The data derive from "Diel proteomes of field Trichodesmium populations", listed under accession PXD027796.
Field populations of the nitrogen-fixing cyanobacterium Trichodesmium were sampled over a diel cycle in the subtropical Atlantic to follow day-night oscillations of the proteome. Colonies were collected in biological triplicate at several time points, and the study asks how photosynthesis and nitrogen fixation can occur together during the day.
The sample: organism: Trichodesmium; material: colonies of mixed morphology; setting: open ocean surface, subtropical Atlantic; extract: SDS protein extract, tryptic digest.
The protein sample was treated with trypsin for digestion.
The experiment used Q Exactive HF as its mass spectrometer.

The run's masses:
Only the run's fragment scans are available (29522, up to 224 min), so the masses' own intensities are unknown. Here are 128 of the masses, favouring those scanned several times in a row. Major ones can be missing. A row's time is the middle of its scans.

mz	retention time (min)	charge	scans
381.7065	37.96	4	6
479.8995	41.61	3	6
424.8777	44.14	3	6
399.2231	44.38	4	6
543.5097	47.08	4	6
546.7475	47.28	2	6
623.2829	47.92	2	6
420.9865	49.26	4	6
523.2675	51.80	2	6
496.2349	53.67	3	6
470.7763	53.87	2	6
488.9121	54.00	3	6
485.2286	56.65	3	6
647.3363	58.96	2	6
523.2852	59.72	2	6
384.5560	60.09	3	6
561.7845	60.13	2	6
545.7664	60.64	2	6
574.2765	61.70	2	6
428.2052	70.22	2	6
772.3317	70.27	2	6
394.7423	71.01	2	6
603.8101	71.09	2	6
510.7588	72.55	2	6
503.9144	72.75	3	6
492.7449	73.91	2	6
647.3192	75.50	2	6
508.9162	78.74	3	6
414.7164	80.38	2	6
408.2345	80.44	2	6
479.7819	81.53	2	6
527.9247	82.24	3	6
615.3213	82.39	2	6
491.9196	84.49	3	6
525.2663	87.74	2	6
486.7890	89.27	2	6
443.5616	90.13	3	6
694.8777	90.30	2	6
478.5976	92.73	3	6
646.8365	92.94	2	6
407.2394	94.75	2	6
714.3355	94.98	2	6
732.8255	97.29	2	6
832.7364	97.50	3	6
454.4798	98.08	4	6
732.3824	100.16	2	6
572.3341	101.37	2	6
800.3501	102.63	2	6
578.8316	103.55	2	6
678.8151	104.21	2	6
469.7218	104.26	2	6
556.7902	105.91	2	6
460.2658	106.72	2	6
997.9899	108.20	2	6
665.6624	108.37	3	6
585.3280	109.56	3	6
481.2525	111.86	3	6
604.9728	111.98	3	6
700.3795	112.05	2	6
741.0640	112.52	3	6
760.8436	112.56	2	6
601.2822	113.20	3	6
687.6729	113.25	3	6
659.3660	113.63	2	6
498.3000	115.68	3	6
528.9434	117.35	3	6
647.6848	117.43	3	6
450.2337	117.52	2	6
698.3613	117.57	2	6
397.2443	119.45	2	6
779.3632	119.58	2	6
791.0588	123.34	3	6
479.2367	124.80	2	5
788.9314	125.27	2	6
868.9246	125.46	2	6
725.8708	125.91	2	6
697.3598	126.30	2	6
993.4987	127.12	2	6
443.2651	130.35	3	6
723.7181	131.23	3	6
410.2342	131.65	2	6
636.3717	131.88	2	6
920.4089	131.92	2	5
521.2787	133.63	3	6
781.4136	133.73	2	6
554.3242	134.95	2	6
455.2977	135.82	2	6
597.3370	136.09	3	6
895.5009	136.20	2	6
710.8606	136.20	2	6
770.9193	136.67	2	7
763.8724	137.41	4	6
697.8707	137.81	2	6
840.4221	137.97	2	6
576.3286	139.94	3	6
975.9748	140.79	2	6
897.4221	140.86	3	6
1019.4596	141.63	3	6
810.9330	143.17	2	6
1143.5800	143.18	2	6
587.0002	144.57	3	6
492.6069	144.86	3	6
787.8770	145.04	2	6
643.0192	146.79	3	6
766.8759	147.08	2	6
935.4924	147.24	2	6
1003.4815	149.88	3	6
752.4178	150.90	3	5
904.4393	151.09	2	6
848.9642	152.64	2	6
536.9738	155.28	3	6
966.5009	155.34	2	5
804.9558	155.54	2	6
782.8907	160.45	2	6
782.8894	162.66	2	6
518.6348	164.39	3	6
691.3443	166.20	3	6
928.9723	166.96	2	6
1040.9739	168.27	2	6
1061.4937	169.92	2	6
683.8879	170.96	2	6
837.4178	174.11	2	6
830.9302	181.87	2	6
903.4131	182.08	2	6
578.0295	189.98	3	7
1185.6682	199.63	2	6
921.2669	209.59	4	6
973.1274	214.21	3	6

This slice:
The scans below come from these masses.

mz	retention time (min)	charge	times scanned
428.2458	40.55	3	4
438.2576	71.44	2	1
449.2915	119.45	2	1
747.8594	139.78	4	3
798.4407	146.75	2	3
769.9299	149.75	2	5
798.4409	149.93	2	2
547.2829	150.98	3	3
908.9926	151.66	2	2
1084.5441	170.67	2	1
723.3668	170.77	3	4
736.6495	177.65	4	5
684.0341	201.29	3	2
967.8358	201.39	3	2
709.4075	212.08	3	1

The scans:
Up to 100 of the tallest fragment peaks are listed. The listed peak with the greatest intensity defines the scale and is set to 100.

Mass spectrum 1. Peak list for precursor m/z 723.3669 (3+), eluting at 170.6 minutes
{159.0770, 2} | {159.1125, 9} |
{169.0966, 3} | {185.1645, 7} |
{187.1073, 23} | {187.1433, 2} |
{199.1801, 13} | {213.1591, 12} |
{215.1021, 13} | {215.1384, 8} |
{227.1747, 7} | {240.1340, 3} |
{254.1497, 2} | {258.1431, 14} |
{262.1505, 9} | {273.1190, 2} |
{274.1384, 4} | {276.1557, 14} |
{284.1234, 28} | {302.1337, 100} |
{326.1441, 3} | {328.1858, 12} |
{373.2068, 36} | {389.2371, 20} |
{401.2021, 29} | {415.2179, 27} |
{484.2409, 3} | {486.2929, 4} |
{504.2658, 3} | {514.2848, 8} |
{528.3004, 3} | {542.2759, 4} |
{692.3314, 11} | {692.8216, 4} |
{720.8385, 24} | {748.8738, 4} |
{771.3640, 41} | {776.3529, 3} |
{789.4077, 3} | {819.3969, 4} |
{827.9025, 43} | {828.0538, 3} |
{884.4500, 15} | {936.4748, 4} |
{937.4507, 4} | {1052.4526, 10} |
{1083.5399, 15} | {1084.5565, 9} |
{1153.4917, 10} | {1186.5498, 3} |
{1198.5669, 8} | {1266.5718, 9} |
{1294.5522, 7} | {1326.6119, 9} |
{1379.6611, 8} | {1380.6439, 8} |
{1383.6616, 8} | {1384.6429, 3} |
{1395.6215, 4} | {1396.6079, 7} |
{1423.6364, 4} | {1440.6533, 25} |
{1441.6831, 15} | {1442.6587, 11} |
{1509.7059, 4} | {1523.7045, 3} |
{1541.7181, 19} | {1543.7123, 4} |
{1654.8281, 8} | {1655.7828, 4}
Fragment annotation: {"276.16": "y2 +EK", "389.24": "y3 +L", "504.27": "y4 +D", "789.41": "y6 +RE", "936.47": "y7 +F", "1083.54": "y8 +F", "542.28": "y8 2+", "1198.57": "y9 +D", "1326.61": "y11 +GA", "1383.66": "y12 +G", "692.33": "y12 2+", "1440.65": "y13 +G", "720.84": "y13 2+", "1541.72": "y14 +T", "771.36": "y14 2+", "827.90": "y15 2+ +L", "884.45": "y16 2+ +I", "187.11": "b2 +VS", "302.13": "b3 +D", "401.20": "b4 +V", "514.28": "b5 +I", "1379.66": "b14", "258.14": "y2-H2O", "1423.64": "y13-NH3", "1523.70": "y14-H2O", "819.40": "y15-NH3 2+", "169.10": "b2-H2O", "284.12": "b3-H2O", "159.11": "a2", "274.14": "a3", "373.21": "a4", "486.29": "a5", "159.08": "internal-TG", "185.16": "internal-VI-CO", "187.14": "internal-LT-CO", "199.18": "internal-IL-CO", "213.16": "internal-VI", "215.10": "internal-DV", "215.14": "internal-LT", "227.17": "internal-IL", "273.12": "internal-TGGG", "328.19": "internal-DVI", "415.22": "internal-SDVI"}
ID: VSDVILTGGGADFFREDLEK, 0.99

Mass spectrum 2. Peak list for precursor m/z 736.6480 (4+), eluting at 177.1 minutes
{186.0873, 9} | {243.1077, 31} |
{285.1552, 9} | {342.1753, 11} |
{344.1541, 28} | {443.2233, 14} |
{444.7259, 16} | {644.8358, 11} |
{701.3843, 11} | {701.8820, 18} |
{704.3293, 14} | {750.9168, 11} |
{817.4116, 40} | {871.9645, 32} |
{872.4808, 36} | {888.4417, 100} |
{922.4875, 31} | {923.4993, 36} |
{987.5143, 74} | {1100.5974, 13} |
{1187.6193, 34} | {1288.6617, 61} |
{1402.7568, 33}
Fragment annotation: {"1187.62": "y11", "1288.66": "y12 +T", "644.84": "y12 2+", "701.38": "y13 2+ +I", "750.92": "y14 2+ +V", "871.96": "y17 2+ +GGQ", "922.49": "y18 2+ +T", "704.33": "b6", "817.41": "b7 +I", "888.44": "b8 +A", "444.73": "b8 2+", "987.51": "b9 +V", "1100.60": "b10 +L", "443.22": "y4-H2O", "344.15": "b6-NH3 2+", "186.09": "internal-GQ", "243.11": "internal-GGQ", "285.16": "internal-GQV", "342.18": "internal-GGQV", "701.88": "y13 2+ isotope"}
ID: KAM[+15.9949]LEDIAVLTGGQVITEDAGLKLENAK, 0.90

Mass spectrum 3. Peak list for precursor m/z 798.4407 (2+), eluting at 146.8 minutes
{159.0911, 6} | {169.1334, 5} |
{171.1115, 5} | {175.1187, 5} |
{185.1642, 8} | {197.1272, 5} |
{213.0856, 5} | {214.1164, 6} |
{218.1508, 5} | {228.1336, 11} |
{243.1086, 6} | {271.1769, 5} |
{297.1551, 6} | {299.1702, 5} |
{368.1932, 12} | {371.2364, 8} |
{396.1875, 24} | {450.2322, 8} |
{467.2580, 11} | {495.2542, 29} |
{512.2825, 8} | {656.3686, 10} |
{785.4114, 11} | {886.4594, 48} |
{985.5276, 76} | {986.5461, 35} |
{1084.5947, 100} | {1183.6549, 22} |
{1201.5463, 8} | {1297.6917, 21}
Fragment annotation: {"175.12": "y1 +R", "371.24": "y3 +PV", "1084.59": "y9", "1183.65": "y10 +V", "1297.69": "y11 +N", "171.11": "b2 +GL", "228.13": "b3 +G", "299.17": "b4 +A", "512.28": "b6 +NV", "396.19": "b5-NH3", "495.25": "b6-NH3", "271.18": "a4", "169.13": "internal-PV-CO", "197.13": "internal-PV", "213.09": "internal-DP", "214.12": "internal-NV", "243.11": "internal-GAN"}
ID: GLGANVIVTE[+57.0215]VDPVR, 0.40 or GLGANVIVTEVD[+57.0215]PVR, 0.30

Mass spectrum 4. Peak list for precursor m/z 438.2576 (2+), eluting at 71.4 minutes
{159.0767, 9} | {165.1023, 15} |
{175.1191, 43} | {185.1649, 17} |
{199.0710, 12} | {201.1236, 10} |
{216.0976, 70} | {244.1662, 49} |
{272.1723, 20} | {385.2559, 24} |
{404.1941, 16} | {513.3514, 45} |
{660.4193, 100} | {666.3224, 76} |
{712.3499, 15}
Fragment annotation: {"175.12": "y1 +R", "272.17": "y2 +P", "385.26": "y3 +L", "513.35": "y4 +K", "660.42": "y5 +F", "216.10": "b2 +SQ", "199.07": "b2-NH3"}
ID: SQFKLPR, 0.98

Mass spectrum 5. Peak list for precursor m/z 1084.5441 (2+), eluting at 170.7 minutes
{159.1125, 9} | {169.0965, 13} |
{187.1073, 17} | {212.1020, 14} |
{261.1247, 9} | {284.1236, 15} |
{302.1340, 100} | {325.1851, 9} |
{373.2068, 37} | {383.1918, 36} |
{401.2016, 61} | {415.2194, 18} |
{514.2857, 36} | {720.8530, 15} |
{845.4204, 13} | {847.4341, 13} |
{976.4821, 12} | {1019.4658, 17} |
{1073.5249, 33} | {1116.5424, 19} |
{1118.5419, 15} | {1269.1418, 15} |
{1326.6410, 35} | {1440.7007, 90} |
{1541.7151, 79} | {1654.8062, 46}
The same neutral mass as scan 1, in a different charge state and at about the same time. Shared peaks include that scan's b2, b3, b4, b5, y11 and y14.
Fragment annotation: {"1326.64": "y11", "1541.72": "y14 +TGG", "1654.81": "y15 +L", "187.11": "b2 +VS", "302.13": "b3 +D", "401.20": "b4 +V", "514.29": "b5 +I", "169.10": "b2-H2O", "284.12": "b3-H2O", "383.19": "b4-H2O", "159.11": "a2", "373.21": "a4", "415.22": "internal-SDVI"}
ID: VSDVILTGGGADFFREDLEK, 0.90

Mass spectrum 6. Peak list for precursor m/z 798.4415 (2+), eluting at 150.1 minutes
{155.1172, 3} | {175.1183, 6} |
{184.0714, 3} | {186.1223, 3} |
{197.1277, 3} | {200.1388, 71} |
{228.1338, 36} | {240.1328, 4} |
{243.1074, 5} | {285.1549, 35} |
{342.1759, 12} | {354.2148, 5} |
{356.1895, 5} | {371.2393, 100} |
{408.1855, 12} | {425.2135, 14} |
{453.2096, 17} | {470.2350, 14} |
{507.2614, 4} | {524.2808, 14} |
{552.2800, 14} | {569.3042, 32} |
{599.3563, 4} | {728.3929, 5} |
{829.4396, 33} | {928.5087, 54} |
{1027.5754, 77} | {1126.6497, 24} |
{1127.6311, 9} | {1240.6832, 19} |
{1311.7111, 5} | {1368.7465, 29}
Fragment annotation: {"175.12": "y1 +R", "371.24": "y3 +PV", "1027.58": "y9", "1126.65": "y10 +V", "1240.68": "y11 +N", "1368.75": "y13 +GA", "228.13": "b2 +[+57.0215]-GL", "285.15": "b3 +G", "356.19": "b4 +A", "470.24": "b5 +N", "569.30": "b6 +V", "354.21": "y3-NH3", "453.21": "b5-NH3", "552.28": "b6-NH3", "200.14": "a2", "197.13": "internal-PV", "243.11": "internal-GAN", "342.18": "internal-GANV"}
ID: [+57.0215]-GLGANVIVTEVDPVR, 0.45

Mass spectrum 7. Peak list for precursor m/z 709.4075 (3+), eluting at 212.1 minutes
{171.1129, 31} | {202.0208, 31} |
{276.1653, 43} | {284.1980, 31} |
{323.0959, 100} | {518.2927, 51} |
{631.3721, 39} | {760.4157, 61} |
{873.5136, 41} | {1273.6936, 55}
Fragment annotation: {"276.17": "y2 +TR", "518.29": "y4 +LE", "631.37": "y5 +L", "760.42": "y6 +E", "873.51": "y7 +L", "1273.69": "y11", "171.11": "b2 +VA", "284.20": "b3 +I"}
ID: VAILGATGAVGTELLELLETR, 0.90

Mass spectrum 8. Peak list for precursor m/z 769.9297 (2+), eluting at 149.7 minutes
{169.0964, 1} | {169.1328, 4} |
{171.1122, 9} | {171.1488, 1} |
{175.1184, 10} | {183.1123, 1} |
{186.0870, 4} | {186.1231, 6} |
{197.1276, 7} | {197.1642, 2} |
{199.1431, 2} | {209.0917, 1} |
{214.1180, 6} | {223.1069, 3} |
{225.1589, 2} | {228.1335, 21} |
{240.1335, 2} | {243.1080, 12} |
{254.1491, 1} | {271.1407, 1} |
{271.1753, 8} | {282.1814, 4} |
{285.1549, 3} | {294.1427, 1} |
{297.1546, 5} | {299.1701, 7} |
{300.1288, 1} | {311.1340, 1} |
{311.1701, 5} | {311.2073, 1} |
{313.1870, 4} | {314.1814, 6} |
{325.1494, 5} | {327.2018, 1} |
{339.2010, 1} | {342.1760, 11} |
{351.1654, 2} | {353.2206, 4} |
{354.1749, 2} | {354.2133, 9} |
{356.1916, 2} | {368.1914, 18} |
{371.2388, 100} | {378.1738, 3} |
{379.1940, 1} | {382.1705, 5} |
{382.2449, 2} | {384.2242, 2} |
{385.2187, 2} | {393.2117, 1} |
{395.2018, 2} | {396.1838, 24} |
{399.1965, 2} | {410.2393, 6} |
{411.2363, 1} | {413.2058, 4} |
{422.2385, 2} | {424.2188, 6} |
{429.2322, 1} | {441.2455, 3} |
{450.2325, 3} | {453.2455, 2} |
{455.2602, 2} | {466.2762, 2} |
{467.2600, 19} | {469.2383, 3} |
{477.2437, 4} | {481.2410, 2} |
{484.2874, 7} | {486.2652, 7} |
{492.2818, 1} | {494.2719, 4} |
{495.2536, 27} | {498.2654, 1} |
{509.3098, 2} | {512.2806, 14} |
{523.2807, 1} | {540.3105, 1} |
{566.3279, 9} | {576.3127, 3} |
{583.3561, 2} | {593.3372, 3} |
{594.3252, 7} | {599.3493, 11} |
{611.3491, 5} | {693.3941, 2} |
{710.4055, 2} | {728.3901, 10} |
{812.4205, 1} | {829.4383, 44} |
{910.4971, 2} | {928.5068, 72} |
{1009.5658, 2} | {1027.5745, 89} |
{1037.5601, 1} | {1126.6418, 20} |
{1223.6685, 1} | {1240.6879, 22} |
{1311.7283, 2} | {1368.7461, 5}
Fragment annotation: {"175.12": "y1 +R", "371.24": "y3 +PV", "486.27": "y4 +D", "928.51": "y8", "1027.57": "y9 +V", "1126.64": "y10 +V", "1240.69": "y11 +N", "1311.73": "y12 +A", "1368.75": "y13 +G", "171.11": "b2 +GL", "228.13": "b3 +G", "299.17": "b4 +A", "512.28": "b6 +NV", "611.35": "b7 +V", "354.21": "y3-NH3", "469.24": "y4-NH3", "910.50": "y8-H2O", "1009.57": "y9-H2O", "1223.67": "y11-NH3", "395.20": "b5-H2O", "396.18": "b5-NH3", "494.27": "b6-H2O", "495.25": "b6-NH3", "593.34": "b7-H2O", "594.33": "b7-NH3", "271.18": "a4", "484.29": "a6", "583.36": "a7", "169.13": "internal-PV-CO", "171.15": "internal-VV-CO", "186.09": "internal-AN", "186.12": "internal-NV-CO", "197.13": "internal-PV", "199.14": "internal-VV", "214.12": "internal-NV", "243.11": "internal-GAN", "285.15": "internal-ANV", "313.19": "internal-NVV", "342.18": "internal-GANV", "356.19": "internal-LGAN", "384.22": "internal-ANVV"}
ID: GLGANVVITEVDPVR, 0.75

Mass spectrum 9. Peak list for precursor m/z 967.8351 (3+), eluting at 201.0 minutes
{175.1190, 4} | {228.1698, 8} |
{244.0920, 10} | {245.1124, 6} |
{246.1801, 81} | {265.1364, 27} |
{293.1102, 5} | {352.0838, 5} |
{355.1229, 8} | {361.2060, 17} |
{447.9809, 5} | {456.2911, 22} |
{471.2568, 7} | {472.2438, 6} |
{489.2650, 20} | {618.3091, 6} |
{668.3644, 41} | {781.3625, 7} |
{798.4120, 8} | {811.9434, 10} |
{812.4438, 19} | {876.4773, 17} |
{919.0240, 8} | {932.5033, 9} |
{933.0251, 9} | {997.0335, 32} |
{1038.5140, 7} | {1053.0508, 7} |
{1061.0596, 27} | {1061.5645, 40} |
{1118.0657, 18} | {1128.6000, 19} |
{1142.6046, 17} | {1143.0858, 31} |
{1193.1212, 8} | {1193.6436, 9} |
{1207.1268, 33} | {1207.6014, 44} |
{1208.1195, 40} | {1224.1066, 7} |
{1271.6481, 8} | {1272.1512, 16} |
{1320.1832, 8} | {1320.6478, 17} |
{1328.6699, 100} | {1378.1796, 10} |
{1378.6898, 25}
Fragment annotation: {"246.18": "y2 +VK", "361.21": "y3 +D", "489.27": "y4 +Q", "618.31": "y5 +E", "781.36": "y6 +Y", "1053.05": "y17 2+", "456.29": "b4", "668.36": "b6 +PD", "811.94": "b14 2+", "932.50": "b16 2+ +QI", "997.03": "b17 2+ +E", "1061.06": "b18 2+ +Q", "1142.60": "b19 2+ +Y", "1207.13": "b20 2+ +E", "1328.67": "b22 2+ +QD", "1378.18": "b23 2+ +V", "228.17": "y2-H2O", "471.26": "y4-H2O", "472.24": "y4-NH3", "244.09": "internal-DQ", "293.11": "internal-YE", "812.44": "b14 2+ isotope", "1061.56": "b18 2+ isotope", "1378.69": "b23 2+ isotope"}
ID: VSIRPDEISQIIRDQIEQYEQDVK, 0.99

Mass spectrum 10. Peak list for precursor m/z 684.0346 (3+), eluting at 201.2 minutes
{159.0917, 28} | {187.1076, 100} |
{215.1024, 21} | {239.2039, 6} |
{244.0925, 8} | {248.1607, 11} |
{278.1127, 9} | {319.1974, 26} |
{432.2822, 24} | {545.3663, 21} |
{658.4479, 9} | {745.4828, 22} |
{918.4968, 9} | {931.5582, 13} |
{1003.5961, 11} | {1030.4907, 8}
Fragment annotation: {"248.16": "y2 +TK", "319.20": "y3 +A", "432.28": "y4 +I", "545.37": "y5 +I", "658.45": "y6 +I", "745.48": "y7 +S", "931.56": "y8 +W", "918.50": "y16 2+", "215.10": "b2 +DV", "1030.49": "b9-H2O", "187.11": "a2", "244.09": "internal-NE", "278.11": "internal-YN", "159.09": "W immonium"}
ID: DVYNEGEKLAWSIIIATK, 0.90

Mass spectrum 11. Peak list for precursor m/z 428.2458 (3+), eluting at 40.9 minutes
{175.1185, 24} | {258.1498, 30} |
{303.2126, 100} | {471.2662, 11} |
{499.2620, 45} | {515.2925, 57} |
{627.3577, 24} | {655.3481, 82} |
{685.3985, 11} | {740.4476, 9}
Fragment annotation: {"175.12": "y1 +R", "303.21": "y2 +K", "515.29": "y4 +PD", "258.15": "y4 2+", "685.40": "y6 +GI", "499.26": "b5", "655.35": "b7 +VG", "471.27": "a5", "627.36": "a7"}
ID: RPSSAVGIPDKR, 0.99

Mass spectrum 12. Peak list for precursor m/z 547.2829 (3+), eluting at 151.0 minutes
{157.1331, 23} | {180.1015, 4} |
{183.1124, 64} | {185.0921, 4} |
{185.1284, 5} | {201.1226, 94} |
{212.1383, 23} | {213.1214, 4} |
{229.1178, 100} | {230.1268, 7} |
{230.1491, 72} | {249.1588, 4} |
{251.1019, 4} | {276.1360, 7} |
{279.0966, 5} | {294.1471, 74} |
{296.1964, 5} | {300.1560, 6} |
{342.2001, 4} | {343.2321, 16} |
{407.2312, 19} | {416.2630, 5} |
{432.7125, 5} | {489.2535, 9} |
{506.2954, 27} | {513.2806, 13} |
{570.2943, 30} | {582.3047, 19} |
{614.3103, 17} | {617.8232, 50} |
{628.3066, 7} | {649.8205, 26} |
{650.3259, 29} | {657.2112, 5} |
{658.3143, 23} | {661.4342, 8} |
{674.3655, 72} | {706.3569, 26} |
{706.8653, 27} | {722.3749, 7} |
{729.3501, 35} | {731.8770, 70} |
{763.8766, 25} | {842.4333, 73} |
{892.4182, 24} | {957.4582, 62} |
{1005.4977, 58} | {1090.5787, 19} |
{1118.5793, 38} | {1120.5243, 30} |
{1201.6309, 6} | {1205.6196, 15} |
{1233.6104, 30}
Fragment annotation: no assignments
ID: unknown

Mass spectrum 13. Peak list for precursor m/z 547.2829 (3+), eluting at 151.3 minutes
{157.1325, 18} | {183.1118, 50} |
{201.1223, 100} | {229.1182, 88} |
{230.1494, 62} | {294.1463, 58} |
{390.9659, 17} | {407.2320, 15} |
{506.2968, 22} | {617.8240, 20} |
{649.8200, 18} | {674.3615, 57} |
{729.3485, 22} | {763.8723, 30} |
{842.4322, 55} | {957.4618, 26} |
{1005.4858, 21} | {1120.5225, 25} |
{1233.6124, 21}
Fragment annotation: no assignments
ID: not identified

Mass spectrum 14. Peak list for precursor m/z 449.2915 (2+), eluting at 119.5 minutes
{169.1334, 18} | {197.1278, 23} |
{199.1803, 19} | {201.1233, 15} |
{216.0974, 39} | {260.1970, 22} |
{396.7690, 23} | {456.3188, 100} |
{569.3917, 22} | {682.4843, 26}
Fragment annotation: {"260.20": "y2 +LK", "456.32": "y4 +PV", "569.39": "y5 +L", "682.48": "y6 +I", "216.10": "b2 +SQ", "169.13": "internal-PV-CO", "197.13": "internal-PV"}
ID: SQILPVLK, 0.90

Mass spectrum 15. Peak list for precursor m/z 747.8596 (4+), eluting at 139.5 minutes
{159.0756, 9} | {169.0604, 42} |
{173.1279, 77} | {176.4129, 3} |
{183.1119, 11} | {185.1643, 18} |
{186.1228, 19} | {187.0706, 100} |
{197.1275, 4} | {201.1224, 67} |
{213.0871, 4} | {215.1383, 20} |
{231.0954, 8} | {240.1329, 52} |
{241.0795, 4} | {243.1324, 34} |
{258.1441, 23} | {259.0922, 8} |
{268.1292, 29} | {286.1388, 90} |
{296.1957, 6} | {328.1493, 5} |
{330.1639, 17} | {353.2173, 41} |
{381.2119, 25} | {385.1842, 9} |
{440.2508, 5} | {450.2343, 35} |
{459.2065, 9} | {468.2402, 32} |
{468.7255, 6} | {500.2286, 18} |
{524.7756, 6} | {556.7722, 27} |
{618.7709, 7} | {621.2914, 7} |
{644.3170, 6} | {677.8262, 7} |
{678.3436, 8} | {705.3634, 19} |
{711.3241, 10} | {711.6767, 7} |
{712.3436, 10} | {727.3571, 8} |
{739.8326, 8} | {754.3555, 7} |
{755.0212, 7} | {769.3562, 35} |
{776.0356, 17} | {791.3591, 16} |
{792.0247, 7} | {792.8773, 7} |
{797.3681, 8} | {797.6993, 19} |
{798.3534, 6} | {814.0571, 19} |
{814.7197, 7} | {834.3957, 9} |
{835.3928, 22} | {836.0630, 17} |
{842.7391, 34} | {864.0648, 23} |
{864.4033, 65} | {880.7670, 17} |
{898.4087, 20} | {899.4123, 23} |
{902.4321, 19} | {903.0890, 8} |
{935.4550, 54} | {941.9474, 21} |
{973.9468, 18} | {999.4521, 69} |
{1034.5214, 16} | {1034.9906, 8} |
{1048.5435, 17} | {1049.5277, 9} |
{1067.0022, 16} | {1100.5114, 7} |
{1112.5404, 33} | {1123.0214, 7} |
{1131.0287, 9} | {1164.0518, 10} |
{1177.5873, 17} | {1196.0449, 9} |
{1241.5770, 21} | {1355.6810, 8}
Fragment annotation: {"712.34": "y5", "769.36": "y6 +G", "385.18": "y6 2+", "898.41": "y7 +E", "999.45": "y8 +T", "500.23": "y8 2+", "1112.54": "y9 +I", "556.77": "y9 2+", "1241.58": "y10 +E", "621.29": "y10 2+", "677.83": "y11 2+ +L", "792.88": "y13 2+ +TE", "973.95": "y16 2+ +SM[+15.9949]Q", "711.32": "y18 3+ +GK", "1131.03": "y19 2+ +E", "754.36": "y19 3+", "797.37": "y20 3+ +E", "864.06": "y22 3+ +SL", "187.07": "b2 +EG", "286.14": "b3 +V", "705.36": "y6-CH4SO", "935.46": "y8-CH4SO", "1048.54": "y9-CH4SO", "524.78": "y9-CH4SO 2+", "1177.59": "y10-CH4SO", "941.95": "y16-CH4SO 2+", "169.06": "b2-H2O", "268.13": "b3-H2O", "381.21": "b4-H2O", "468.24": "b5-H2O", "159.08": "a2", "258.14": "a3", "330.16": "internal-SLE", "459.21": "internal-SLEE", "797.70": "y20 3+ isotope", "864.40": "y22 3+ isotope", "899.41": "y7 isotope"}
ID: EGVISLEEGKSM[+15.9949]QTELEITEGM[+15.9949]RFDK, 0.99

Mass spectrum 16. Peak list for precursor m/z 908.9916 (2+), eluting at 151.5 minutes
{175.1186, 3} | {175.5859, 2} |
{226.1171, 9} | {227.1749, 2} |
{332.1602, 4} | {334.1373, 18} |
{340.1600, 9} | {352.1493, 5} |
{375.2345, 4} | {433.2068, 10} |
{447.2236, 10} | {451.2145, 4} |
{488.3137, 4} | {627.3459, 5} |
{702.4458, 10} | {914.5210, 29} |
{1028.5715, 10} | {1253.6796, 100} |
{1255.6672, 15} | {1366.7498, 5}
Fragment annotation: {"175.12": "y1 +R", "375.23": "y3 +TV", "488.31": "y4 +I", "702.45": "y6 +TI", "914.52": "y8 +PD", "1028.57": "y9 +N", "1253.68": "y11 +PQ", "627.35": "y11 2+", "1366.75": "y12 +L", "451.21": "b4", "332.16": "b3-H2O", "433.21": "b4-H2O", "226.12": "internal-PQ", "227.17": "internal-II", "334.14": "internal-SYT-H2O", "340.16": "internal-PQN", "352.15": "internal-SYT"}
ID: VSYTLPQNPDTIITVR, 0.99

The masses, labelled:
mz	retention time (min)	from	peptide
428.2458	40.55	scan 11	RPSSAVGIPDKR
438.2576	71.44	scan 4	SQFKLPR
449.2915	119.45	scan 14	SQILPVLK
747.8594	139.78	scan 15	EGVISLEEGKSM[+15.9949]QTELEITEGM[+15.9949]RFDK
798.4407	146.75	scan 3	GLGANVIVTE[+57.0215]VDPVR (only a guess)
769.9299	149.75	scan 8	GLGANVVITEVDPVR (uncertain)
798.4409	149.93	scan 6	[+57.0215]-GLGANVIVTEVDPVR (only a guess)
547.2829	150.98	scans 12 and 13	unlabelled
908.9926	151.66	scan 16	VSYTLPQNPDTIITVR
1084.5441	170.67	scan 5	VSDVILTGGGADFFREDLEK
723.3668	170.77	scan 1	VSDVILTGGGADFFREDLEK
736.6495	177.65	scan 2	KAM[+15.9949]LEDIAVLTGGQVITEDAGLKLENAK
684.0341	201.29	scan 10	DVYNEGEKLAWSIIIATK
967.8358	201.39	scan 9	VSIRPDEISQIIRDQIEQYEQDVK
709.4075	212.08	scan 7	VAILGATGAVGTELLELLETR